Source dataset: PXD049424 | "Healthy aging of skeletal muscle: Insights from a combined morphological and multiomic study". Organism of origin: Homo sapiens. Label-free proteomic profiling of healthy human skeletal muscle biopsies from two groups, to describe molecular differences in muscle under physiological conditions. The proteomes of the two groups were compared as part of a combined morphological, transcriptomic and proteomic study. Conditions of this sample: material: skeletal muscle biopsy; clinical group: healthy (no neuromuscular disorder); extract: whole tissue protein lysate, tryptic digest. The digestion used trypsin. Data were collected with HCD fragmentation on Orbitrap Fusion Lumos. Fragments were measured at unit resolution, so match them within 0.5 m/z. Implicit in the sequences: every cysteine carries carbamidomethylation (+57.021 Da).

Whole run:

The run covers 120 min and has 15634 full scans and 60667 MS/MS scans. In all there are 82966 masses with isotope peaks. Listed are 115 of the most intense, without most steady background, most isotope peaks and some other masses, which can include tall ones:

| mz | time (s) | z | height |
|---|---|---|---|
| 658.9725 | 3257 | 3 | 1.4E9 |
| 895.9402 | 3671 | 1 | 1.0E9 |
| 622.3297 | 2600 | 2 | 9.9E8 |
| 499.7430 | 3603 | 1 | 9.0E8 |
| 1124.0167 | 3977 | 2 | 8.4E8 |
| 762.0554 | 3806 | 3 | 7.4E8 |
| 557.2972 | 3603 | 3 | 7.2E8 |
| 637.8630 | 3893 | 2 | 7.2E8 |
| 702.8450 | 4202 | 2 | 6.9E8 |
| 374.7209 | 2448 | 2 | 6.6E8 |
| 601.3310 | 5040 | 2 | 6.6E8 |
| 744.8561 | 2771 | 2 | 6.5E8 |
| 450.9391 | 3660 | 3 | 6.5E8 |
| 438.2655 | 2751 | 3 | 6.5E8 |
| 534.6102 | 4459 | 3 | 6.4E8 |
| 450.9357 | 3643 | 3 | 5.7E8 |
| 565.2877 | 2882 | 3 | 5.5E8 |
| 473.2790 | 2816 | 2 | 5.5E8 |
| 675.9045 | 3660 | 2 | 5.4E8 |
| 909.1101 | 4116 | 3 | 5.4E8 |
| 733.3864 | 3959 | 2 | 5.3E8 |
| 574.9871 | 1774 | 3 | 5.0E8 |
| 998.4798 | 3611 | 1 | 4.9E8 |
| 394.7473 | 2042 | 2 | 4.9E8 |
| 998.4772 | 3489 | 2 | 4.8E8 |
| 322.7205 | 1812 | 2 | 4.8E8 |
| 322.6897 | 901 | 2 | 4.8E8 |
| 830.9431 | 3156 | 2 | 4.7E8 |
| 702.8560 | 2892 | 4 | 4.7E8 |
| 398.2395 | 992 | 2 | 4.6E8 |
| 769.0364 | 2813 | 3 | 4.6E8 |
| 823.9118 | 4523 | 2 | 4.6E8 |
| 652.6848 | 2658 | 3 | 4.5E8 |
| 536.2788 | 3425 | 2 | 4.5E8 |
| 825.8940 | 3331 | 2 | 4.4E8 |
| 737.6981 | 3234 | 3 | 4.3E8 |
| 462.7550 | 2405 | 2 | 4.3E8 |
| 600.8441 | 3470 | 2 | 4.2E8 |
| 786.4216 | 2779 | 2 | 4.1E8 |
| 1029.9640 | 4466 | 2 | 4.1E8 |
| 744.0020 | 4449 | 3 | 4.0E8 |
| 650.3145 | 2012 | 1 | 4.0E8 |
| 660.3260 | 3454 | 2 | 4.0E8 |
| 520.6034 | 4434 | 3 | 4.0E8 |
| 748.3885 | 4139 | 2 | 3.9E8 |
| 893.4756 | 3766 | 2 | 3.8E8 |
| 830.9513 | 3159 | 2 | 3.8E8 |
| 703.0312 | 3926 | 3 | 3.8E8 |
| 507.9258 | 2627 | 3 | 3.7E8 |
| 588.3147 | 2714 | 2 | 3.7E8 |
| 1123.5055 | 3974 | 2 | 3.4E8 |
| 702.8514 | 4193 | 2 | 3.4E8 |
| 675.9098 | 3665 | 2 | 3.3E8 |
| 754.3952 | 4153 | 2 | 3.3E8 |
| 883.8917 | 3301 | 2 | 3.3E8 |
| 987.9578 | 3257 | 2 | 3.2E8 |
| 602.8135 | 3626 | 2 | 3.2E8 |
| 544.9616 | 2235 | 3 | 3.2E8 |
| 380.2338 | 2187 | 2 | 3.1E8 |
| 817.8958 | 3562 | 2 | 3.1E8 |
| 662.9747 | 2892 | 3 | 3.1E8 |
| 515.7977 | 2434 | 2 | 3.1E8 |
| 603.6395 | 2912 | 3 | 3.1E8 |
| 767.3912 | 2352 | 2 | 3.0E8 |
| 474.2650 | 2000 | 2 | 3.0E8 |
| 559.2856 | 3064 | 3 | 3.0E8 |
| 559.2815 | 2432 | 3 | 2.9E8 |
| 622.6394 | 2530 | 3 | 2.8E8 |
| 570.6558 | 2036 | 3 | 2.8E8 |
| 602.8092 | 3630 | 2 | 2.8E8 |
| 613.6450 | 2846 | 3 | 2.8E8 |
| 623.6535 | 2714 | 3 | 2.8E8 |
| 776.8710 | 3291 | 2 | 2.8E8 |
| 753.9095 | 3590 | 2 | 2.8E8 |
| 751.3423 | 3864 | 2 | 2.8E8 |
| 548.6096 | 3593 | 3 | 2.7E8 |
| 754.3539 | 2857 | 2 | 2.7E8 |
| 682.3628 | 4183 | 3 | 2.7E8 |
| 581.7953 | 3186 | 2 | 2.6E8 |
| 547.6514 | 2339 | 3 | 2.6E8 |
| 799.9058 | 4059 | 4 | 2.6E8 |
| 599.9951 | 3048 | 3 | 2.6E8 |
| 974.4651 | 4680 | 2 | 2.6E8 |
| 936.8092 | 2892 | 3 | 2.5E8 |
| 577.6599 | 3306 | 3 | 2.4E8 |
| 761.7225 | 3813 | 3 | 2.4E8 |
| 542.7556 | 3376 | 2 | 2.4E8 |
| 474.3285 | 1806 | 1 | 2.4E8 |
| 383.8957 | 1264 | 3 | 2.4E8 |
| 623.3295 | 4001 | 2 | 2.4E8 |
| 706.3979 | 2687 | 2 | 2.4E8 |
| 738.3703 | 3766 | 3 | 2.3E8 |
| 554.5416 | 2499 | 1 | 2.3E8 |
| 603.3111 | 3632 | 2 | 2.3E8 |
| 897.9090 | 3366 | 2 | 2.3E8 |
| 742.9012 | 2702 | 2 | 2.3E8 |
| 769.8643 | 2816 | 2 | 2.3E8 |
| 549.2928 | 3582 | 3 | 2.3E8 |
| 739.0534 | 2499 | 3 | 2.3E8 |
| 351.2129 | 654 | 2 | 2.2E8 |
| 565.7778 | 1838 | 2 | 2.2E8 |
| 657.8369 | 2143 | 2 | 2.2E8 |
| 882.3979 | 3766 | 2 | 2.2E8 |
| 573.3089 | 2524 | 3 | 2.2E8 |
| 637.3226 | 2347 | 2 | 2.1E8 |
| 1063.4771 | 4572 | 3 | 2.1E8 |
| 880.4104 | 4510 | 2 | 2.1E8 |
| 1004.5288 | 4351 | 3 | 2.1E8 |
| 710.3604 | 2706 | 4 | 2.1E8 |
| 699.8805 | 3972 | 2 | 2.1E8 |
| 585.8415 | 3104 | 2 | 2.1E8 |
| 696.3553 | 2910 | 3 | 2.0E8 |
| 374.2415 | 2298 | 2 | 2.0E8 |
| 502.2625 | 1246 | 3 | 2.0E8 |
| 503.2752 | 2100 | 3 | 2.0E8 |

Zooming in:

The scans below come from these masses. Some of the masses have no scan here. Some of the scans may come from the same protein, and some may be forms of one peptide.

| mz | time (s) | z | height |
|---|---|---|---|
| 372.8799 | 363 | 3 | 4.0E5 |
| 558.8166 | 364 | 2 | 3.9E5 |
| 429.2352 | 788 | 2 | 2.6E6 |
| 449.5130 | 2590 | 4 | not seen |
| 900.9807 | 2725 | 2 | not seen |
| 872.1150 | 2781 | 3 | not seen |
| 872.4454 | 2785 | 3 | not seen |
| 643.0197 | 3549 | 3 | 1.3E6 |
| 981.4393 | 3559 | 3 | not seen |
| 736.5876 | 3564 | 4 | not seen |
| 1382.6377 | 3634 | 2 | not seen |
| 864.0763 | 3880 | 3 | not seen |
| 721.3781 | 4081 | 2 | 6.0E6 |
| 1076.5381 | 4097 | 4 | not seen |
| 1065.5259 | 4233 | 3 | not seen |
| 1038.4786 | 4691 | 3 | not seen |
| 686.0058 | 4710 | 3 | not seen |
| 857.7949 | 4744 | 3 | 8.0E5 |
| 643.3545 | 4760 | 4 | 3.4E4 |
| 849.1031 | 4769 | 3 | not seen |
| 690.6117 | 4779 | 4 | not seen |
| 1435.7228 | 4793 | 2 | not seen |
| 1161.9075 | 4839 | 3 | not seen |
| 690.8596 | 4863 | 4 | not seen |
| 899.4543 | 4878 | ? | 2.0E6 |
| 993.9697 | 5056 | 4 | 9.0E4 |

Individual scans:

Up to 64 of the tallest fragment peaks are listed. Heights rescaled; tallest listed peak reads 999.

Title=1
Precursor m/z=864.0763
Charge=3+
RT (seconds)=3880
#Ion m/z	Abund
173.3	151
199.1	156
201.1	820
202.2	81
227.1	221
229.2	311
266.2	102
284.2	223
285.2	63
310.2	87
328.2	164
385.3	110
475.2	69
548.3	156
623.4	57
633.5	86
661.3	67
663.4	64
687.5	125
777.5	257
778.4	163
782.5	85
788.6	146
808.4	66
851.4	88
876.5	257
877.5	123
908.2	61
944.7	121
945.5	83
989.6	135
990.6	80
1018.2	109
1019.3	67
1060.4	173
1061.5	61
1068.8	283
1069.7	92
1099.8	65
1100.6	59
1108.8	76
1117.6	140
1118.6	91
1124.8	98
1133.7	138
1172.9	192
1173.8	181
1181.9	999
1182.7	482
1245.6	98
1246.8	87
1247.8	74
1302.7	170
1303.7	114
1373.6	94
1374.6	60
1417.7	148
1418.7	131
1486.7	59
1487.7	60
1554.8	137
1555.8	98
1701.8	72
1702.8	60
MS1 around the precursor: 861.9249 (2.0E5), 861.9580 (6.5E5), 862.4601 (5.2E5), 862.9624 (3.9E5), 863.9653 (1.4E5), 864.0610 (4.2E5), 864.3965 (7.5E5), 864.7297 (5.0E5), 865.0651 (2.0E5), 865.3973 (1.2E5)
Identified fragments: 284.2 (y2 +HK), 385.3 (y3 +T), 548.3 (y4 +Y), 663.4 (y5 +D), 777.5 (y6 +N), 876.5 (y7 +V), 989.6 (y8 +I), 1117.6 (y9 +Q), 1245.6 (y10 +Q), 623.4 (y10^2), 1302.7 (y11 +G), 1417.7 (y12 +D), 1554.8 (y13 +H), 1701.8 (y14 +F), 851.4 (y14^2), 944.7 (y15^2 +W), 1018.2 (y16^2 +F), 1068.8 (y17^2 +T), 1181.9 (y19^2 +PE), 229.2 (b2 +PM), 266.2 (y2-H2O), 1099.8 (y9-H2O), 201.1 (a2), 778.4 (y6 M+1), 877.5 (y7 M+1), 990.6 (y8 M+1), 1118.6 (y9 M+1), 1246.8 (y10 M+1), 1303.7 (y11 M+1), 1418.7 (y12 M+1), 1555.8 (y13 M+1), 1702.8 (y14 M+1)
Match: PMPETFWFHDGQQIVNDYTHK (good)
From: Titin (TTN, Q8WZ42)

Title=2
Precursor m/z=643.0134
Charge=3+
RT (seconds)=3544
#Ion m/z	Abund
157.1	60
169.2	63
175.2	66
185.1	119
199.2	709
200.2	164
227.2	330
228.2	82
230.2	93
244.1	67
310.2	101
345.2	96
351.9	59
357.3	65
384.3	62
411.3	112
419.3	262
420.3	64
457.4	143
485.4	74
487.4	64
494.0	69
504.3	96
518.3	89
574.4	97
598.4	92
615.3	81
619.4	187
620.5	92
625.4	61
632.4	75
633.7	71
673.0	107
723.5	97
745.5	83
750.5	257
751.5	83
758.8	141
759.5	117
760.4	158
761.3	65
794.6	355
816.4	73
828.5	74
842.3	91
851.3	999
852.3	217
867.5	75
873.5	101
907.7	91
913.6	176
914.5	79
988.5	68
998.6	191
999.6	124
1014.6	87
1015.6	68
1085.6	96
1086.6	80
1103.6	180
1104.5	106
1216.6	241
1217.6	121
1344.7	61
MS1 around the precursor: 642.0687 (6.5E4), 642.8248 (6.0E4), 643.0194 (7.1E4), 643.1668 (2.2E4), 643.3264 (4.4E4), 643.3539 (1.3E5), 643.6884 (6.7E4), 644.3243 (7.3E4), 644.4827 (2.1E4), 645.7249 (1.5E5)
Identified fragments: 310.2 (y2 +YK), 411.3 (y3 +T), 574.4 (y4 +Y), 760.4 (y6 +GE), 873.5 (y7 +I), 988.5 (y8 +D), 1103.6 (y9 +D), 1216.6 (y10 +L), 1344.7 (y11 +K), 673.0 (y11^2), 723.5 (y12^2 +T), 794.6 (y14^2 +AA), 851.3 (y15^2 +I), 907.7 (y16^2 +I), 227.2 (b2 +LI), 199.2 (a2), 758.8 (y13^2 or b14^2), 761.3 (y6 M+1), 1104.5 (y9 M+1), 1217.6 (y10 M+1)
Match: LIIAATKLDDIGEYTYK (good)
From: Titin (TTN, Q8WZ42)

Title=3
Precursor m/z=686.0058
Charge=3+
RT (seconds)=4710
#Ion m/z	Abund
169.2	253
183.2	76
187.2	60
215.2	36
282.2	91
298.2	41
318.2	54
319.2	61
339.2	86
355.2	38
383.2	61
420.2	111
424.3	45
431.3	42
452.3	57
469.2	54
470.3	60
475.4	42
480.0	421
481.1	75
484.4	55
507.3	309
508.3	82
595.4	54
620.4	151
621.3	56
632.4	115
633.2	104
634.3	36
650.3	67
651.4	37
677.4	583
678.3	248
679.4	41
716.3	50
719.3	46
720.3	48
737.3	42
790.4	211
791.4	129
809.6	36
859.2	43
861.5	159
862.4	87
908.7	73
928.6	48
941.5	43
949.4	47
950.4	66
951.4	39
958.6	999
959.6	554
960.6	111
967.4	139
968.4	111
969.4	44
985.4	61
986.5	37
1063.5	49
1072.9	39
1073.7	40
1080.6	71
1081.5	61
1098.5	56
Identified fragments: 319.2 (y3 +SGR), 420.2 (y4 +T), 507.3 (y5 +S), 620.4 (y6 +L), 677.4 (y7 +G), 339.2 (y7^2), 790.4 (y8 +L), 861.5 (y9 +A), 431.3 (y9^2), 958.6 (y10 +P), 480.0 (y10^2), 650.3 (b6), 737.3 (b7 +S), 985.4 (b9 +FT), 1098.5 (b10 +I), 298.2 (b3-H2O), 355.2 (b4-H2O), 469.2 (b5-H2O), 632.4 (b6-H2O), 719.3 (b7-H2O), 720.3 (b7-NH3), 967.4 (b9-H2O), 508.3 (y5 M+1), 621.3 (y6 M+1), 678.3 (y7 M+1), 791.4 (y8 M+1), 862.4 (y9 M+1), 959.6 (y10 M+1), 986.5 (b9 M+1)
Match: EDAGNYSFTIPALGLSTSGR (firm)
From: Titin (TTN, Q8WZ42)

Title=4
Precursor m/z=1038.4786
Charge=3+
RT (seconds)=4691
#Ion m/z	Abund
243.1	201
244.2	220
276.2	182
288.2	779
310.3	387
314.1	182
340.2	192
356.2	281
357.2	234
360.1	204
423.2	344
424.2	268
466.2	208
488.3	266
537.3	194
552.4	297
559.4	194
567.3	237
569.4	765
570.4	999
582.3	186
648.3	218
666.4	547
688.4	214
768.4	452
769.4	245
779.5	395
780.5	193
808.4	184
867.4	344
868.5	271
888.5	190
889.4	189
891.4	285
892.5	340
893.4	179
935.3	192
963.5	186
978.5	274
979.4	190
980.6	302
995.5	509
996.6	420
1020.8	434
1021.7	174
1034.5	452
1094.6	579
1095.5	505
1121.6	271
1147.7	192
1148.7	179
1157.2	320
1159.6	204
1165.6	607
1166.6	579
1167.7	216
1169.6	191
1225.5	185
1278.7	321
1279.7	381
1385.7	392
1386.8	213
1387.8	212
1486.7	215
Identified fragments: 276.2 (y2 +EK), 423.2 (y3 +F), 552.4 (y4 +E), 768.4 (y6 +SE), 867.4 (y7 +V), 995.5 (y8 +Q), 1094.6 (y9 +V), 1165.6 (y10 +A), 1278.7 (y11 +L), 567.3 (b5), 666.4 (b6 +V), 978.5 (y8-NH3), 1147.7 (y10-H2O), 648.3 (b6-H2O), 891.4 (b8-H2O), 963.5 (b9-NH3), 1121.6 (b11-NH3), 769.4 (y6 M+1), 979.4 (y8-NH3 M+1), 1095.5 (y9 M+1)
Match: FTCSAVNEAGTVSTSCYLAVQVSEEFEK (good)
From: Titin (TTN, Q8WZ42)

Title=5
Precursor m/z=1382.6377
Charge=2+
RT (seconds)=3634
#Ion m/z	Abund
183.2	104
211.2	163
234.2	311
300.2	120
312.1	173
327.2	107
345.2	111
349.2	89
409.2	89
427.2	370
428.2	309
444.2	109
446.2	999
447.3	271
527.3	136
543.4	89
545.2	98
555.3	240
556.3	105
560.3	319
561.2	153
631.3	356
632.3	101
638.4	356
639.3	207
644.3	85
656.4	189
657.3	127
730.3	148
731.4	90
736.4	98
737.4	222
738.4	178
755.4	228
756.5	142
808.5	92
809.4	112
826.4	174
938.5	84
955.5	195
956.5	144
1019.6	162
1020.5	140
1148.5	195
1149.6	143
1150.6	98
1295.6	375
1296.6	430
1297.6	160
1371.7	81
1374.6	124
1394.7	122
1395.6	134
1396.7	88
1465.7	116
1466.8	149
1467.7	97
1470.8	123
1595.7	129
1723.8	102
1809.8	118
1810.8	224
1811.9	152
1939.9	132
Identified fragments: 234.2 (y2 +SK), 349.2 (y3 +D), 446.2 (y4 +P), 560.3 (y5 +N), 631.3 (y6 +A), 730.3 (y7 +V), 1019.6 (y9 +CE), 1148.5 (y10 +E), 1295.6 (y11 +F), 1394.7 (y12 +V), 1465.7 (y13 +A), 1809.8 (y16 +SQE), 211.2 (b2 +PL), 312.1 (b3 +T), 427.2 (b4 +D), 555.3 (b5 +Q), 656.4 (b6 +T), 755.4 (b7 +V), 826.4 (b8 +A), 955.5 (b9 +E), 543.4 (y5-NH3), 409.2 (b4-H2O), 638.4 (b6-H2O), 737.4 (b7-H2O), 808.5 (b8-H2O), 809.4 (b8-NH3), 938.5 (b9-NH3), 183.2 (a2), 527.3 (a5), 447.3 (y4 M+1), 556.3 (b5 M+1), 561.2 (y5 M+1), 632.3 (y6 M+1), 731.4 (y7 M+1), 756.5 (b7 M+1), 956.5 (b9 M+1), 1149.6 (y10 M+1), 1395.6 (y12 M+1)
Match: PLTDQTVAESQEAVFECEVANPDSK (firm)
From: Titin (TTN, Q8WZ42)

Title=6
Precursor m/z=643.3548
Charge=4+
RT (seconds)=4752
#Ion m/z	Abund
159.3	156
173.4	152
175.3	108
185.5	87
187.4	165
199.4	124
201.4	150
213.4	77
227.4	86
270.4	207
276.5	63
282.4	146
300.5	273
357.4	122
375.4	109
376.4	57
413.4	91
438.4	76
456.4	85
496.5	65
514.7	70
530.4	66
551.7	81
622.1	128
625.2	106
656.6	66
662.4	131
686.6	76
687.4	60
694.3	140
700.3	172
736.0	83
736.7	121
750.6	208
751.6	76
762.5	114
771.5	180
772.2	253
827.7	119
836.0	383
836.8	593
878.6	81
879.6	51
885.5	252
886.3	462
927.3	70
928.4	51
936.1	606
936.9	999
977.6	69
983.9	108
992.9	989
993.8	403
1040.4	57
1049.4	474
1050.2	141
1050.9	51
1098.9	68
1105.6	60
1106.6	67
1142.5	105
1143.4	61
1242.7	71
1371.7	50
Identified fragments: 750.6 (y6), 878.6 (y7 +K), 977.6 (y8 +V), 1105.6 (y9 +Q), 1242.7 (y10 +H), 622.1 (y10^2), 1371.7 (y11 +E), 686.6 (y11^2), 736.0 (y12^2 +V), 771.5 (y13^2 +A), 514.7 (y13^3), 836.0 (y14^2 +E), 885.5 (y15^2 +V), 936.1 (y16^2 +T), 992.9 (y17^2 +L), 662.4 (y17^3), 1049.4 (y18^2 +I), 1142.5 (y20^2 +SV), 175.3 (b2 +SS), 700.3 (b7), 762.5 (y13-H2O^2), 375.4 (y3 or b4), 751.6 (y6 M+1), 879.6 (y7 M+1)
Match: SSISVILTVEAVEHQVKPMFVEK (firm)
From: Titin (TTN, Q8WZ42)

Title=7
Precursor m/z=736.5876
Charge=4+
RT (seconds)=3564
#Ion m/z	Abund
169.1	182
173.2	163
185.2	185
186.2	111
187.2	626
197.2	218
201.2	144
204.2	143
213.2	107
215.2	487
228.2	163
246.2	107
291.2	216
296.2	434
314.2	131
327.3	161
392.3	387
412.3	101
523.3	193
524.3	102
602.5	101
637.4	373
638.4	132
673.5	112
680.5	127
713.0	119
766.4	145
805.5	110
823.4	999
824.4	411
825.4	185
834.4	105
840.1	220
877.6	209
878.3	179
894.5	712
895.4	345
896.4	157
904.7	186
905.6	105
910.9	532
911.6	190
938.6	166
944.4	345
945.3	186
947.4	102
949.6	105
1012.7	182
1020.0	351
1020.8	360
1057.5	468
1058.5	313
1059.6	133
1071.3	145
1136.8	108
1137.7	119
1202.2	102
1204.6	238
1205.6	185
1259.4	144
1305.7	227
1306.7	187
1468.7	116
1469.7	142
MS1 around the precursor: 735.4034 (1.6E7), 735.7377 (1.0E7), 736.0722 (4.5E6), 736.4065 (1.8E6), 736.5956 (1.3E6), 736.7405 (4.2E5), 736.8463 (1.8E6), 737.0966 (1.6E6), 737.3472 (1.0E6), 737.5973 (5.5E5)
Identified fragments: 204.2 (y2 +GK), 291.2 (y3 +S), 392.3 (y4 +T), 523.3 (y5 +M), 637.4 (y6 +N), 766.4 (y7 +E), 823.4 (y8 +G), 412.3 (y8^2), 894.5 (y9 +A), 1057.5 (y10 +Y), 1204.6 (y11 +F), 1305.7 (y12 +T), 1468.7 (y13 +Y), 949.6 (y17^2), 1071.3 (y19^2 +KD), 1136.8 (y20^2 +M), 1259.4 (y22^2 +NM), 840.1 (y22^3), 910.9 (y24^3 +VL), 215.2 (b2 +LT), 314.2 (b3 +V), 805.5 (y8-H2O), 197.2 (b2-H2O), 296.2 (b3-H2O), 187.2 (a2), 944.4 (y25^3 or b16^2), 1202.2 (y21^2 or b21-H2O^2), 638.4 (y6 M+1), 824.4 (y8 M+1), 895.4 (y9 M+1), 1058.5 (y10 M+1), 1205.6 (y11 M+1), 1306.7 (y12 M+1)
Match: LTVLNMMKDDEGKYTFYAGENMTSGK (good)
From: Titin (TTN, Q8WZ42)

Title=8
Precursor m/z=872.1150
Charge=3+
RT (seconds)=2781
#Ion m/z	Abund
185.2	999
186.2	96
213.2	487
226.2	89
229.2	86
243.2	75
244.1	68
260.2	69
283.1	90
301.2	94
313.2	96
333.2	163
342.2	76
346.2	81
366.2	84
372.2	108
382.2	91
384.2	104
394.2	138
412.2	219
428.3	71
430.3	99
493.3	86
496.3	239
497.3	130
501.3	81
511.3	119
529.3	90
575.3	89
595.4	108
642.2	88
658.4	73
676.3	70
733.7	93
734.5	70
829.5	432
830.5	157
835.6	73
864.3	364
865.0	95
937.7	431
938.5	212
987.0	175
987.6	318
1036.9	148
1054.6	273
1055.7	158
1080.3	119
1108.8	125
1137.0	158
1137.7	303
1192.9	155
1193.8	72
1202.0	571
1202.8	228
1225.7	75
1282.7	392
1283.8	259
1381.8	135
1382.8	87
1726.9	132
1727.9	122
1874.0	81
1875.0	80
Identified fragments: 333.2 (y2 +WK), 496.3 (y3 +Y), 595.4 (y4 +V), 829.5 (y6 +PH), 1054.6 (y8 +PK), 1225.7 (y10 +GN), 1282.7 (y11 +G), 1381.8 (y12 +V), 835.6 (y14^2 +CQ), 1726.9 (y15 +G), 864.3 (y15^2), 1874.0 (y16 +F), 937.7 (y16^2), 987.0 (y17^2 +V), 1036.9 (y18^2 +V), 1080.3 (y19^2 +S), 1108.8 (y20^2 +G), 1137.0 (y21^2 +G), 1202.0 (y22^2 +E), 213.2 (b2 +LV), 342.2 (b3 +E), 382.2 (b4-NH3), 185.2 (a2), 428.3 (a5), 830.5 (y6 M+1), 1055.7 (y8 M+1), 1283.8 (y11 M+1), 1382.8 (y12 M+1), 1727.9 (y15 M+1), 1875.0 (y16 M+1)
Match: LVEGGSVVFGCQVGGNPKPHVYWK (firm)
From: Titin (TTN, Q8WZ42)

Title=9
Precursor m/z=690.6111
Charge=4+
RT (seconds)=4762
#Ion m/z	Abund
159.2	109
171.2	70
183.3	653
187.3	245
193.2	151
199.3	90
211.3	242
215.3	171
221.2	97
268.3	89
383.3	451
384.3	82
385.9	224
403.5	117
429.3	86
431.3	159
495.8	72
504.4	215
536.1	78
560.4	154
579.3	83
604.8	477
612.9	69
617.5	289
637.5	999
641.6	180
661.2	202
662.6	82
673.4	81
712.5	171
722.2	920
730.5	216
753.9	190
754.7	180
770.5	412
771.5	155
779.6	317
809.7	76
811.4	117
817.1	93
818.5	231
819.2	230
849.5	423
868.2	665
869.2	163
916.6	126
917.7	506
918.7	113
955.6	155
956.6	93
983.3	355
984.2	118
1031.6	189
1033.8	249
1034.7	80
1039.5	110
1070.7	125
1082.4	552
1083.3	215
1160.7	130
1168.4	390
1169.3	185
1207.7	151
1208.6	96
Identified fragments: 431.3 (y4), 560.4 (y5 +E), 673.4 (y6 +L), 770.5 (y7 +P), 385.9 (y7^2), 955.6 (y9 +GK), 1070.7 (y10 +D), 536.1 (y10^2), 1207.7 (y11 +H), 604.8 (y11^2), 661.2 (y12^2 +L), 753.9 (y13^2 +W), 818.5 (y14^2 +E), 868.2 (y15^2 +V), 917.7 (y16^2 +V), 983.3 (y17^2 +M), 1033.8 (y18^2 +T), 1082.4 (y19^2 +P), 722.2 (y19^3), 1168.4 (y21^2 +GD), 817.1 (y22^3 +I), 849.5 (y23^3 +P), 215.3 (b2 +LT), 187.3 (a2), 579.3 (b6-H2O or y15^3), 159.2 (imm W), 771.5 (y7 M+1), 956.6 (y9 M+1), 1208.6 (y11 M+1)
Match: LTPIGDPTMVVEWLHDGKPLEAANR (firm)
From: Titin (TTN, Q8WZ42)

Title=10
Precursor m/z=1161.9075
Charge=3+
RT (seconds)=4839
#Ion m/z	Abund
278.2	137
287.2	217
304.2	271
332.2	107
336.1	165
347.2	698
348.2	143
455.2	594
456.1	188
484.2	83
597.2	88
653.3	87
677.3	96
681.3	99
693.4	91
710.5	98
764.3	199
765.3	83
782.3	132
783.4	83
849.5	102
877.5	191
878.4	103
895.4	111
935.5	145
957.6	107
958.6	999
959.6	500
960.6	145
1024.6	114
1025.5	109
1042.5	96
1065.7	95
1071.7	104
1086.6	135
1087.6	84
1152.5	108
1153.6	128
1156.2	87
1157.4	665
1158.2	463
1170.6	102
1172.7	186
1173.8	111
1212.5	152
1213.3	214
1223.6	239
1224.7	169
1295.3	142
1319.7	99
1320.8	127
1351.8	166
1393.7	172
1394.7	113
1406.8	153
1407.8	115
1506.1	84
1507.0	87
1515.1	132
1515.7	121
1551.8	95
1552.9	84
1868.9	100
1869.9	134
Identified fragments: 677.3 (y7), 958.6 (y10 +PAL), 1071.7 (y11 +I), 1172.7 (y12 +T), 1319.7 (y13 +F), 1406.8 (y14 +S), 484.2 (b4), 597.2 (b5 +L), 710.5 (b6 +L), 957.6 (b17^2), 1156.2 (b20^2 +YSF), 1551.8 (y15-H2O), 336.1 (b3-NH3), 935.5 (b8-NH3), 1170.6 (a10), 693.4 (b6-NH3 or b18^3), 959.6 (y10 M+1), 1173.8 (y12 M+1), 1407.8 (y14 M+1), 1552.9 (y15-H2O M+1)
Match: QSHMLLIEDMTKEDAGNYSFTIPALGLSTSGR picked at isotope +1 (good)
From: Titin (TTN, Q8WZ42)

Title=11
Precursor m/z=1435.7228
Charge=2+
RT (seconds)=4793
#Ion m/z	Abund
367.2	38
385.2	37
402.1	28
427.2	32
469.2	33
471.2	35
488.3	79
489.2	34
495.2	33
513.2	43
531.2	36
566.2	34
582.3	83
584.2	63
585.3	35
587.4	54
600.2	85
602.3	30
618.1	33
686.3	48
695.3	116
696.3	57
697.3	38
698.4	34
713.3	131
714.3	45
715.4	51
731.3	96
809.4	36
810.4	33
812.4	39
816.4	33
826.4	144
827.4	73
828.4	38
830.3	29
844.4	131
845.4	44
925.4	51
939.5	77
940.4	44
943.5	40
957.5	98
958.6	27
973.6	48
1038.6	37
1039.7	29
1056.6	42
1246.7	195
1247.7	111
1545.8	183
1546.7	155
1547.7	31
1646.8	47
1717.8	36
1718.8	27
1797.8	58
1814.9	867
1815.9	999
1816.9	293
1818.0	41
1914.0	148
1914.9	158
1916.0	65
Identified fragments: 488.3 (y4), 587.4 (y5 +V), 686.3 (y6 +V), 973.6 (y8 +WT), 1246.7 (y11 +SGE), 1545.8 (y14 +PSD), 1646.8 (y15 +T), 1717.8 (y16 +A), 1814.9 (y17 +P), 1914.0 (y18 +V), 531.2 (b5), 618.1 (b6 +S), 731.3 (b7 +L), 844.4 (b8 +I), 957.5 (b9 +I), 1056.6 (b10 +V), 471.2 (y4-NH3), 1797.8 (y17-NH3), 385.2 (b4-H2O), 513.2 (b5-H2O), 600.2 (b6-H2O), 713.3 (b7-H2O), 826.4 (b8-H2O), 939.5 (b9-H2O), 1038.6 (b10-H2O), 816.4 (a8), 489.2 (y4 M+1), 845.4 (b8 M+1), 958.6 (b9 M+1), 1247.7 (y11 M+1), 1546.7 (y14 M+1), 1718.8 (y16 M+1), 1815.9 (y17 M+1), 1914.9 (y18 M+1)
Match: EDGTQSLIIVPATPSDSGEWTVVAQNR (good)
From: Titin (TTN, Q8WZ42)

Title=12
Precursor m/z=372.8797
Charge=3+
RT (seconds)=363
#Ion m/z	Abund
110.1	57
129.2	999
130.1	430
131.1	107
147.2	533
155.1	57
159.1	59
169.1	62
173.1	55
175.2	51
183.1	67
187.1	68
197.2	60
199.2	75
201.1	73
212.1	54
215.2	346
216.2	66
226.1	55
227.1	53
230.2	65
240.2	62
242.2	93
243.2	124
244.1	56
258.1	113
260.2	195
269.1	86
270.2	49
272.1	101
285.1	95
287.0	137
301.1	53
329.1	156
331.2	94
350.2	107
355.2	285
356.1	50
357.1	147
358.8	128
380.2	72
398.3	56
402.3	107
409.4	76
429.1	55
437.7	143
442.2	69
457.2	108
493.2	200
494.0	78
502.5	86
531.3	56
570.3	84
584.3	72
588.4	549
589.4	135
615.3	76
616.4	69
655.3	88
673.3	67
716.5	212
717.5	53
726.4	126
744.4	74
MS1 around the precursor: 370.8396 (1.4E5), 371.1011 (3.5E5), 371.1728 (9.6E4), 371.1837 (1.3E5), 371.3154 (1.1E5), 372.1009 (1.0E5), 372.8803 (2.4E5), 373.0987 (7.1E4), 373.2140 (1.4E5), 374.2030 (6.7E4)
Identified fragments: 147.2 (y1 +K), 260.2 (y2 +L), 331.2 (y3 +A), 402.3 (y4 +A), 531.3 (y5 +E), 588.4 (y6 +G), 716.5 (y7 +K), 409.4 (y8^2 +T), 437.7 (y9^2 +G), 502.5 (y10^2 +E), 243.2 (b2 +IE), 129.2 (y1-H2O), 242.2 (y2-H2O), 570.3 (y6-H2O), 215.2 (a2), 272.1 (a3), 589.4 (y6 M+1), 717.5 (y7 M+1)
Match: IEGTKGEAALK (firm)
From: Titin (TTN, Q8WZ42)

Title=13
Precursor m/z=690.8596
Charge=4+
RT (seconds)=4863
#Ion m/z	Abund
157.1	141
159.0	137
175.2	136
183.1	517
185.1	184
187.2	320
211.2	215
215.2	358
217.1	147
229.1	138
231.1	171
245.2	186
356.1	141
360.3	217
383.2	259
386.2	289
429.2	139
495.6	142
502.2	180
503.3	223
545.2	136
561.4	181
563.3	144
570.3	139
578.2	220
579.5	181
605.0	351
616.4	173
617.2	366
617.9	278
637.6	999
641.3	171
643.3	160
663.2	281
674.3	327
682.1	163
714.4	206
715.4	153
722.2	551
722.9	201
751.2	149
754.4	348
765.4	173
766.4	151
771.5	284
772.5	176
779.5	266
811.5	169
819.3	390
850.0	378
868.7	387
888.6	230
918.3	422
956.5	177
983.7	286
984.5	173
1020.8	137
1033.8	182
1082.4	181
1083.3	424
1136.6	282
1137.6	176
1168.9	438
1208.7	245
Relative to scan 9, this peptide measures about 0.99 Da heavier. Shared peaks include that scan's b2, y11^2, y13^2, y15^2, y17^2, y19^3 and y21^2.
Identified fragments: 175.2 (y1 +R), 561.4 (y5), 674.3 (y6 +L), 771.5 (y7 +P), 956.5 (y9 +GK), 1208.7 (y11 +HD), 605.0 (y11^2), 754.4 (y13^2 +WL), 819.3 (y14^2 +E), 868.7 (y15^2 +V), 918.3 (y16^2 +V), 983.7 (y17^2 +M), 722.2 (y19^3 +PT), 1168.9 (y21^2 +GD), 215.2 (b2 +LT), 187.2 (a2), 579.5 (y15^3 or b6-H2O), 159.0 (imm W), 772.5 (y7 M+1)
Match: LTPIGDPTMVVEWLHDGKPLEAAN(deam)R (fair)
From: Titin (TTN, Q8WZ42), if the peptide is right

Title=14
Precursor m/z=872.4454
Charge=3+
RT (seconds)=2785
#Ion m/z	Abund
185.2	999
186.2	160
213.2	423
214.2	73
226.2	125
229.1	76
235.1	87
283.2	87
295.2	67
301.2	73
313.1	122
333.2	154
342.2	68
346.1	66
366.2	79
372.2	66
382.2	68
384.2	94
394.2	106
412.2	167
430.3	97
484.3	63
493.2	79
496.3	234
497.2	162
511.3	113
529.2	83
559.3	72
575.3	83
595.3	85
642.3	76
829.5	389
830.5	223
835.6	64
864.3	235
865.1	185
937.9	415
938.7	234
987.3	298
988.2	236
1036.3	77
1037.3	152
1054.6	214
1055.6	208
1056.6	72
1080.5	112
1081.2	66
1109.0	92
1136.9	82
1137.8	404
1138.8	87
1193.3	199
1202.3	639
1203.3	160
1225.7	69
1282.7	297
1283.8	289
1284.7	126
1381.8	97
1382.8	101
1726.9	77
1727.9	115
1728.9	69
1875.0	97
Relative to scan 8, this peptide measures about 0.99 Da heavier. The peaks in common include scan 8's y12, y15^2, y16^2, y17^2, y18^2, y19^2, y20^2 and y22^2.
Identified fragments: 333.2 (y2 +WK), 496.3 (y3 +Y), 595.3 (y4 +V), 829.5 (y6 +PH), 1054.6 (y8 +PK), 1225.7 (y10 +GN), 1282.7 (y11 +G), 1381.8 (y12 +V), 1727.9 (y15 +GCQ(deam)), 864.3 (y15^2), 1875.0 (y16 +F), 937.9 (y16^2), 987.3 (y17^2 +V), 1037.3 (y18^2 +V), 1080.5 (y19^2 +S), 1109.0 (y20^2 +G), 1137.8 (y21^2 +G), 1202.3 (y22^2 +E), 213.2 (b2 +LV), 342.2 (b3 +E), 642.3 (b7), 1193.3 (y22-H2O^2), 382.2 (b4-NH3), 185.2 (a2), 830.5 (y6 M+1), 1283.8 (y11 M+1), 1382.8 (y12 M+1), 1728.9 (y15 M+1)
Match: LVEGGSVVFGCQ(deam)VGGNPKPHVYWK (fair) / LVEGGSVVFGCQVGGN(deam)PKPHVYWK (speculative)
These differ only in where the modification sits.
From: Titin (TTN, Q8WZ42)

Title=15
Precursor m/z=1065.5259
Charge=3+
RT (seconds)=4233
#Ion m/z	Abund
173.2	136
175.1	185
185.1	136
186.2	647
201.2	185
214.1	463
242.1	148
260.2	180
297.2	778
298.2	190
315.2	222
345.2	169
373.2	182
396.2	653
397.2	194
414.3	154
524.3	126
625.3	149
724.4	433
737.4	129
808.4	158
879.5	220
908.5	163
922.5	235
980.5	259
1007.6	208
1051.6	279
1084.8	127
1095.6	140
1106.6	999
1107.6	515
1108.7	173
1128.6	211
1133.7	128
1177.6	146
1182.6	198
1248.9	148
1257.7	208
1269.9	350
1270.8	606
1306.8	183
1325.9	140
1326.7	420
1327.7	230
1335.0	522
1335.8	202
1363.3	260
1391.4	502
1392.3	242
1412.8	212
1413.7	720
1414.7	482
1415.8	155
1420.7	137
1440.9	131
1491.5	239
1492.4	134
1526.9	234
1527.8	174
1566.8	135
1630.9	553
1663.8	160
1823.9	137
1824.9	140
Identified fragments: 175.1 (y1 +R), 524.3 (y3 +WY), 625.3 (y4 +T), 724.4 (y5 +V), 922.5 (y7 +PT), 1106.6 (y9 +PS), 1326.7 (y11 +GY), 1413.7 (y12 +S), 1526.9 (y13 +I), 1663.8 (y14 +H), 1823.9 (y15 +C), 1133.7 (y19^2), 1335.0 (y23^2), 1391.4 (y24^2 +I), 1440.9 (y25^2 +V), 1491.5 (y26^2 +T), 214.1 (b2 +NV), 315.2 (b3 +T), 414.3 (b4 +V), 808.4 (y6-NH3), 1325.9 (y23-H2O^2), 297.2 (b3-H2O), 396.2 (b4-H2O), 186.2 (a2), 1269.9 (y22^2 or y10), 1107.6 (y9 M+1), 1327.7 (y11 M+1), 1414.7 (y12 M+1), 1527.8 (y13 M+1), 1824.9 (y15 M+1)
Match: NVTVIEGESVTLECHISGYPSPTVTWYR (firm)
From: Titin (TTN, Q8WZ42)

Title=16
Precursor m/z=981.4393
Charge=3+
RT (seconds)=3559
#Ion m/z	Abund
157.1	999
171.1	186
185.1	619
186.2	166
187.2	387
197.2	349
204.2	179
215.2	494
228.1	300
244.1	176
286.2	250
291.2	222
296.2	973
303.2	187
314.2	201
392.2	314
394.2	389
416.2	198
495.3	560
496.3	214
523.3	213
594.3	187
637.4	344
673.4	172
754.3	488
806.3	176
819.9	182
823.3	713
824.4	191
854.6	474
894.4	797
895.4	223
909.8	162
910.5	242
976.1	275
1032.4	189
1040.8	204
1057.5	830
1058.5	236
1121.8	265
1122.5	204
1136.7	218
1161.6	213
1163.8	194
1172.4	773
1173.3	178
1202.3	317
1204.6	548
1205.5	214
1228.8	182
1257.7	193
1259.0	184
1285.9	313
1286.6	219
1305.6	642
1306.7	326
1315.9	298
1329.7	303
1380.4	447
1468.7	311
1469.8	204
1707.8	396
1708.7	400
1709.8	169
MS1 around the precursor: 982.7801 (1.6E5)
Identified fragments: 204.2 (y2 +GK), 291.2 (y3 +S), 392.2 (y4 +T), 523.3 (y5 +M), 637.4 (y6 +N), 823.3 (y8 +GE), 894.4 (y9 +A), 1057.5 (y10 +Y), 1204.6 (y11 +F), 1305.6 (y12 +T), 1468.7 (y13 +Y), 1136.7 (y20^2), 910.5 (y24^3), 215.2 (b2 +LT), 314.2 (b3 +V), 806.3 (y8-NH3), 187.2 (a2), 286.2 (a3), 824.4 (y8 M+1), 895.4 (y9 M+1), 1058.5 (y10 M+1), 1205.5 (y11 M+1), 1306.7 (y12 M+1), 1469.8 (y13 M+1)
Match: LTVLN(-nh3)M(ox)MKDDEGKYTFYAGENMTSGK (speculative) / LTVLN(-nh3)MM(ox)KDDEGKYTFYAGENMTSGK (speculative)
These differ only in where the modification sits.
From: Titin (TTN, Q8WZ42), if the peptide is right

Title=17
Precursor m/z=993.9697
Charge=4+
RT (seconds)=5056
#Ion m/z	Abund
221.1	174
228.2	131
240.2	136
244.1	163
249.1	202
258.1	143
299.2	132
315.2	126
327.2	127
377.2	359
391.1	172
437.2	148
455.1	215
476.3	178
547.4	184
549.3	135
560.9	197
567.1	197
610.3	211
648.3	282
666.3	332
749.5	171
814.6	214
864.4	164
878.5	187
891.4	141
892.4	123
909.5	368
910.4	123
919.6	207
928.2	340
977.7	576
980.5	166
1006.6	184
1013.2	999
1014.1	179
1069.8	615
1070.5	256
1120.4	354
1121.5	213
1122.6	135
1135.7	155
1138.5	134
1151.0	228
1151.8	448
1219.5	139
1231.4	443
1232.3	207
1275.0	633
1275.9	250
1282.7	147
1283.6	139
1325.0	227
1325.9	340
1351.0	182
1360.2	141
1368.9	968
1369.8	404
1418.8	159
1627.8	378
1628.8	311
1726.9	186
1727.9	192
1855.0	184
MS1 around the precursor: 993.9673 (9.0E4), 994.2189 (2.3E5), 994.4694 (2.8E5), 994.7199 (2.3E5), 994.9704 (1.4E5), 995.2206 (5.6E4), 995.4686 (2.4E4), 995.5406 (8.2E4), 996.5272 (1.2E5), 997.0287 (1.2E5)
Against scan 4, the neutral mass is about 859.44 Da heavier. Recurring here: scan 4's b5 and b6. Moved by the same mass: that scan's y2 to 1135.7 (y10 here), y3 to 1282.7 (y11 here), y6 to 1627.8 (y14 here), y7 to 1726.9 (y15 here), y8 to 1855.0 (y16 here).
Identified fragments: 377.2 (y3 +TEK), 476.3 (y4 +V), 547.4 (y5 +A), 749.5 (y7 +TT), 878.5 (y8 +E), 1006.6 (y9 +K), 1135.7 (y10 +E), 1282.7 (y11 +F), 1627.8 (y14 +SEE), 814.6 (y14^2), 1726.9 (y15 +V), 1855.0 (y16 +Q), 928.2 (y16^2), 977.7 (y17^2 +V), 1013.2 (y18^2 +A), 1069.8 (y19^2 +L), 1151.0 (y20^2 +Y), 1231.4 (y21^2 +C), 1275.0 (y22^2 +S), 1325.0 (y23^2 +T), 1368.9 (y24^2 +S), 249.1 (b2 +FT), 567.1 (b5 +CSA), 666.3 (b6 +V), 909.5 (b8 +NE), 980.5 (b9 +A), 1138.5 (b11 +GT), 258.1 (y2-H2O), 391.1 (b3-H2O), 549.3 (b5-H2O), 891.4 (b8-H2O), 1120.4 (b11-H2O), 1219.5 (b12-H2O), 221.1 (a2), 648.3 (b6-H2O or y6), 910.4 (b8 M+1), 1283.6 (y11 M+1), 1628.8 (y14 M+1), 1727.9 (y15 M+1)
Match: FTCSAVNEAGTVSTSCYLAVQVSEEFEKETTAVTEK (firm)
From: Titin (TTN, Q8WZ42)

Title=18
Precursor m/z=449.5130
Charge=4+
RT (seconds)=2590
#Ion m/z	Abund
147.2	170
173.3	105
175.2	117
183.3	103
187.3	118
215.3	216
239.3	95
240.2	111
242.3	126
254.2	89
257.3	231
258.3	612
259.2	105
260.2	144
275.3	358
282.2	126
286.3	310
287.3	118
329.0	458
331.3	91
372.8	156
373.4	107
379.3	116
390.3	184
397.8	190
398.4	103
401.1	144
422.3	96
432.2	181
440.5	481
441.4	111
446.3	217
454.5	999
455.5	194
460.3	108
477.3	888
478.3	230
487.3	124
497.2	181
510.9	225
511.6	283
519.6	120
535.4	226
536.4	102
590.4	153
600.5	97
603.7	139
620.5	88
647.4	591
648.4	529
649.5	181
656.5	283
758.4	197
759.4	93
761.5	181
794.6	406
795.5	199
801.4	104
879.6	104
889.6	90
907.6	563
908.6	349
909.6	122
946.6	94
Identified fragments: 147.2 (y1 +K), 275.3 (y2 +Q), 390.3 (y3 +D), 477.3 (y4 +S), 239.3 (y4^2), 590.4 (y5 +L), 647.4 (y6 +G), 260.2 (b2 +MK), 794.6 (b7), 397.8 (b7^2), 907.6 (b8 +I), 454.5 (b8^2), 510.9 (b9^2 +L), 603.7 (b11^2 +QG), 440.5 (b12^3 +L), 758.4 (y7-NH3), 889.6 (b8-H2O), 257.3 (b4^2 or y2-H2O), 478.3 (y4 M+1), 759.4 (y7-NH3 M+1), 795.5 (b7 M+1), 908.6 (b8 M+1)
Match: MKPRPIAILQGLSDQK (firm)
From: Titin (TTN, Q8WZ42)

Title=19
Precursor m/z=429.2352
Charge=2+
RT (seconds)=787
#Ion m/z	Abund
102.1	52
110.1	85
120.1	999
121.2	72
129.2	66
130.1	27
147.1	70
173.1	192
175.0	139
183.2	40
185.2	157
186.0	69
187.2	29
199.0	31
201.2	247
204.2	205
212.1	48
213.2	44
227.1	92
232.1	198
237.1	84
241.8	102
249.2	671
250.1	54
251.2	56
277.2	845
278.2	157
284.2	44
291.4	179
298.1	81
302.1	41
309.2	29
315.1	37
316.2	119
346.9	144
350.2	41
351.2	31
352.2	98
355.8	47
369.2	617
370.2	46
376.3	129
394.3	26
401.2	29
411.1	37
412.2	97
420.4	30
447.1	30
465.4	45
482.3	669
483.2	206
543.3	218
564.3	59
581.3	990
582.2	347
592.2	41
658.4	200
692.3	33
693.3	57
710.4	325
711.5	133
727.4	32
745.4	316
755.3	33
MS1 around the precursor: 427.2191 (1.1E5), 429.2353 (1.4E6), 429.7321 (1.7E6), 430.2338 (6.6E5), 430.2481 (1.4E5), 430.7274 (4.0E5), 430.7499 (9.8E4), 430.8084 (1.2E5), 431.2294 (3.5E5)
Identified fragments: 175.0 (y1 +R), 232.1 (y2 +G), 369.2 (y3 +H), 482.3 (y4 +L), 241.8 (y4^2), 581.3 (y5 +V), 291.4 (y5^2), 710.4 (y6 +E), 355.8 (y6^2), 277.2 (b2 +FE), 376.3 (b3 +V), 352.2 (y3-NH3), 564.3 (y5-NH3), 692.3 (y6-H2O), 249.2 (a2), 420.4 (prec-H2O^2), 110.1 (imm H), 370.2 (y3 M+1), 483.2 (y4 M+1), 582.2 (y5 M+1), 711.5 (y6 M+1)
Match: FEVLHGR (firm)
From: Titin (TTN, Q8WZ42)

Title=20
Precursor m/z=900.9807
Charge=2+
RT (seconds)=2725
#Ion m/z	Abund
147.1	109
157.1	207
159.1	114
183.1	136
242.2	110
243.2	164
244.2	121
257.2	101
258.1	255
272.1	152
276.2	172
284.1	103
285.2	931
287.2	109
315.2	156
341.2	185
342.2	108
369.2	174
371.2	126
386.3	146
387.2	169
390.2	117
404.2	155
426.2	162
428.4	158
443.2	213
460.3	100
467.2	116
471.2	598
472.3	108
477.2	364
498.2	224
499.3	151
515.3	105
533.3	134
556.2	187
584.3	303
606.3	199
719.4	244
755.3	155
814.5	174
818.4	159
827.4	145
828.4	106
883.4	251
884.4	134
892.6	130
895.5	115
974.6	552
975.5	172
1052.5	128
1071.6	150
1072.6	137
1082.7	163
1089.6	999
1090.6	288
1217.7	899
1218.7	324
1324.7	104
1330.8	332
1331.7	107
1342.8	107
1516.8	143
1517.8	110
Identified fragments: 147.1 (y1 +K), 276.2 (y2 +E), 390.2 (y3 +N), 477.2 (y4 +S), 606.3 (y5 +E), 719.4 (y6 +L), 818.4 (y7 +V), 974.6 (y9 +GV), 1089.6 (y10 +N(deam)), 1217.7 (y11 +K), 1330.8 (y12 +I), 1516.8 (y13 +W), 157.1 (b2 +GV), 285.2 (b3 +Q), 471.2 (b4 +W), 584.3 (b5 +I), 827.4 (b7 +KN(deam)), 1082.7 (b10 +GVV), 1324.7 (b12 +LE), 258.1 (y2-H2O), 460.3 (y4-NH3), 257.2 (a3), 443.2 (a4), 159.1 (imm W), 472.3 (b4 M+1), 975.5 (y9 M+1), 1090.6 (y10 M+1), 1218.7 (y11 M+1), 1331.7 (y12 M+1), 1517.8 (y13 M+1)
Match: GVQWIKN(deam)GVVLESNEK (firm)
From: Titin (TTN, Q8WZ42)

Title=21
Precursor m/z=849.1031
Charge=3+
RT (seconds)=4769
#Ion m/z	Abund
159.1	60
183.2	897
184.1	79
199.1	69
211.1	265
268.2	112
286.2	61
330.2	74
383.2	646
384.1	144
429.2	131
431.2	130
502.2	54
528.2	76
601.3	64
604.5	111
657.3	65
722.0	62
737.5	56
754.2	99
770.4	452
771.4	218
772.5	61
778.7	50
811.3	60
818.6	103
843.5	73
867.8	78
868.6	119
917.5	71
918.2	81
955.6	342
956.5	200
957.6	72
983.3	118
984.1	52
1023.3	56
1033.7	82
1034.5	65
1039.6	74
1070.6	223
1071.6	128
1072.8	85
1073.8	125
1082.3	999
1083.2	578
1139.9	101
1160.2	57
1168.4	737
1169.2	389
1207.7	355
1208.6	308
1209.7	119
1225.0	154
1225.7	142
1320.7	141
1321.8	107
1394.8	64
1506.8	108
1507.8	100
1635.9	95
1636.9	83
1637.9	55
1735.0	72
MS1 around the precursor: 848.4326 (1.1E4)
Compared with scan 9, this peptide measures about 214.13 Da lighter. Recurring here: that scan's y13^2, y14^2, y16^2, y17^2, y18^2, y19^2, y19^3 and y21^2.
Identified fragments: 431.2 (y4), 770.4 (y7 +PLE), 955.6 (y9 +GK), 1070.6 (y10 +D), 1207.7 (y11 +H), 1320.7 (y12 +L), 1506.8 (y13 +W), 754.2 (y13^2), 1635.9 (y14 +E), 818.6 (y14^2), 1735.0 (y15 +V), 917.5 (y16^2 +V), 983.3 (y17^2 +M), 1033.7 (y18^2 +T), 1082.3 (y19^2 +P), 722.0 (y19^3), 1139.9 (y20^2 +D), 1168.4 (y21^2 +G), 1225.0 (y22^2 +I), 211.1 (b2 +PI), 268.2 (b3 +G), 383.2 (b4 +D), 811.3 (b8), 1039.6 (b10 +VE), 1225.7 (b11 +W), 183.2 (a2), 604.5 (y11^2 or b11-H2O^2), 843.5 (prec-H2O^3), 159.1 (imm W), 384.1 (b4 M+1), 771.4 (y7 M+1), 956.5 (y9 M+1), 1071.6 (y10 M+1), 1208.6 (y11 M+1), 1321.8 (y12 M+1), 1507.8 (y13 M+1), 1636.9 (y14 M+1)
Match: PIGDPTMVVEWLHDGKPLEAANR (firm)
From: Titin (TTN, Q8WZ42)

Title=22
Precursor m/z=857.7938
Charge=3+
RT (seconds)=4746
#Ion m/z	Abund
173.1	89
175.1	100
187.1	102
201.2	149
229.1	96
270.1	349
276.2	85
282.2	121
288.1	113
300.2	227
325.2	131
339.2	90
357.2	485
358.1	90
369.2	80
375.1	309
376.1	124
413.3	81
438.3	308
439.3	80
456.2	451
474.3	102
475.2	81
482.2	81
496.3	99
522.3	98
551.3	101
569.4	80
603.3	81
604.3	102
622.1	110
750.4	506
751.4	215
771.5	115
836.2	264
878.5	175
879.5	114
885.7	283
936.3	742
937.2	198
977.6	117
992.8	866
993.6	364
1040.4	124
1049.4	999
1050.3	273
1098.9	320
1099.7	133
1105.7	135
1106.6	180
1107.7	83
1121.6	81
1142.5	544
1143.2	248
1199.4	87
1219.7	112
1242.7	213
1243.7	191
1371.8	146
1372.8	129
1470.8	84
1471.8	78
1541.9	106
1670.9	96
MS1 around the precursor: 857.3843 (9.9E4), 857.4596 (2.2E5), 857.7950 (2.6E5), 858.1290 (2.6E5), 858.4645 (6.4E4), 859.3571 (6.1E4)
Identified fragments: 276.2 (y2 +EK), 522.3 (y4 +FV), 750.4 (y6 +PM), 878.5 (y7 +K), 977.6 (y8 +V), 1106.6 (y9 +Q(deam)), 1243.7 (y10 +H), 936.3 (y16^2), 992.8 (y17^2 +L), 1049.4 (y18^2 +I), 1142.5 (y20^2 +SV), 1199.4 (y21^2 +I), 1242.7 (y22^2 +S), 175.1 (b2 +SS), 288.1 (b3 +I), 474.3 (b5 +SV), 270.1 (b3-H2O), 456.2 (b5-H2O), 569.4 (b6-H2O), 357.2 (b4-H2O or y3-H2O), 375.1 (b4 or y3), 1098.9 (y19^2 or b20^2), 751.4 (y6 M+1), 879.5 (y7 M+1), 1107.7 (y9 M+1)
Match: SSISVILTVEAVEHQ(deam)VKPMFVEK (tentative) / SSISVILTVEAVEHQVKPMFVEK picked at isotope +1 (speculative)
Either deamidation, or the instrument picked a heavier isotope.
From: Titin (TTN, Q8WZ42), if the peptide is right

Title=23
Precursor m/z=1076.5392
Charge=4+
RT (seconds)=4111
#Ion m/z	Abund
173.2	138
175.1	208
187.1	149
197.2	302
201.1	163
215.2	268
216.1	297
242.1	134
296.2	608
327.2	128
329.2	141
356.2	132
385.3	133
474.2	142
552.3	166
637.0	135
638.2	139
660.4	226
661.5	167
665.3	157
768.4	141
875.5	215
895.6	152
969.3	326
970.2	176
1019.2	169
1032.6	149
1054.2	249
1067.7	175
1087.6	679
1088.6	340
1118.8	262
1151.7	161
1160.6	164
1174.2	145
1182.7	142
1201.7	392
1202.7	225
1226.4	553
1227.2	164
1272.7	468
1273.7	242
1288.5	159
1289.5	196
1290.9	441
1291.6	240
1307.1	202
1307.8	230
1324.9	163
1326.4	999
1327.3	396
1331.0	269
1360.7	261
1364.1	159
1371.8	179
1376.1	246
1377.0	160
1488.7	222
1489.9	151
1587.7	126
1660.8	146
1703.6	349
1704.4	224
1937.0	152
Identified fragments: 175.1 (y1 +R), 474.2 (y3 +WL), 660.4 (y5 +GE), 875.5 (y7 +SK), 1087.6 (y9 +PD), 1201.7 (y10 +N), 1272.7 (y11 +A), 637.0 (y11^2), 1371.8 (y12 +V), 1660.8 (y14 +CE), 895.6 (y15^2 +E), 1937.0 (y16 +F), 969.3 (y16^2), 1054.2 (y18^2 +AV), 1118.8 (y19^2 +E), 1182.7 (y20^2 +Q), 1226.4 (y21^2 +S), 1290.9 (y22^2 +E), 1326.4 (y23^2 +A), 1376.1 (y24^2 +V), 1032.6 (y27^3 +DQT), 1703.6 (y30^2 +PLT), 1307.1 (y36^3), 1331.0 (y37^3 +A), 1364.1 (y38^3 +V), 215.2 (b2 +LT), 385.3 (b4 +VA), 197.2 (b2-H2O), 296.2 (b3-H2O), 552.3 (b7-H2O), 1307.8 (b14-NH3), 187.1 (a2), 1324.9 (b14 or y37-H2O^3), 1088.6 (y9 M+1), 1202.7 (y10 M+1), 1273.7 (y11 M+1)
Match: LTVAGGAISKPLTDQTVAESQEAVFECEVANPDSKGEWLR (firm)
From: Titin (TTN, Q8WZ42)

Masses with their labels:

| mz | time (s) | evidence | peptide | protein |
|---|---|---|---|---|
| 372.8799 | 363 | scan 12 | IEGTKGEAALK | TTN |
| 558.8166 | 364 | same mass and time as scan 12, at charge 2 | IEGTKGEAALK | TTN |
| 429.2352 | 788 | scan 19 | FEVLHGR | TTN |
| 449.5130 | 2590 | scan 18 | MKPRPIAILQGLSDQK | TTN |
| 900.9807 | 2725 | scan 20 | GVQWIKN(deam)GVVLESNEK | TTN |
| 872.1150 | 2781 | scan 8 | LVEGGSVVFGCQVGGNPKPHVYWK | TTN |
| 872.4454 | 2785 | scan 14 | LVEGGSVVFGCQ(deam)VGGNPKPHVYWK (site uncertain) | TTN |
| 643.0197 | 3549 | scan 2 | LIIAATKLDDIGEYTYK | TTN |
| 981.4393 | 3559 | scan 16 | LTVLN(-nh3)M(ox)MKDDEGKYTFYAGENMTSGK (only a guess) | TTN, if the peptide is right |
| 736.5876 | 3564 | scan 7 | LTVLNMMKDDEGKYTFYAGENMTSGK | TTN |
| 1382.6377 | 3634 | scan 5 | PLTDQTVAESQEAVFECEVANPDSK | TTN |
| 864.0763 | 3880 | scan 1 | PMPETFWFHDGQQIVNDYTHK | TTN |
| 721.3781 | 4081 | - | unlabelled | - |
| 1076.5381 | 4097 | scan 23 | LTVAGGAISKPLTDQTVAESQEAVFECEVANPDSKGEWLR | TTN |
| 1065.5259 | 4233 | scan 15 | NVTVIEGESVTLECHISGYPSPTVTWYR | TTN |
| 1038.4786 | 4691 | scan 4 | FTCSAVNEAGTVSTSCYLAVQVSEEFEK | TTN |
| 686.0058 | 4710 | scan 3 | EDAGNYSFTIPALGLSTSGR | TTN |
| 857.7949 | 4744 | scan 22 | SSISVILTVEAVEHQ(deam)VKPMFVEK (only a guess) | TTN, if the peptide is right |
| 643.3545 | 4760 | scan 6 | SSISVILTVEAVEHQVKPMFVEK | TTN |
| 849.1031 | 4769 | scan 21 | PIGDPTMVVEWLHDGKPLEAANR | TTN |
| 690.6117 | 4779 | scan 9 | LTPIGDPTMVVEWLHDGKPLEAANR | TTN |
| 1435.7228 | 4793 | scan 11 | EDGTQSLIIVPATPSDSGEWTVVAQNR | TTN |
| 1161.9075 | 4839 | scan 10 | QSHMLLIEDMTKEDAGNYSFTIPALGLSTSGR picked at isotope +1 | TTN |
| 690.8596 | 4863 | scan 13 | LTPIGDPTMVVEWLHDGKPLEAAN(deam)R (uncertain) | TTN, if the peptide is right |
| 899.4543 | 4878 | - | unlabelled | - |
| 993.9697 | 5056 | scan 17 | FTCSAVNEAGTVSTSCYLAVQVSEEFEKETTAVTEK | TTN |

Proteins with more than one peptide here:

- Scans 1, 2, 3, 4, 5, 6, 7, 8, 9, 10, 11, 12, 14, 15, 17, 18, 19, 20, 21 and 23: 19 peptides of Titin (TTN, Q8WZ42). These scans cover residues 916-922, 951-978, 1013-1048, 1093-1116, 1484-1504, 1509-1535, 1539-1561, 1606-1616, 1726-1750, 2351-2366, 2408-2439, 2589-2654, 2676-2692 and 2737-2752 of its 34350 residues. Scans 13, 16 and 22 may belong here too.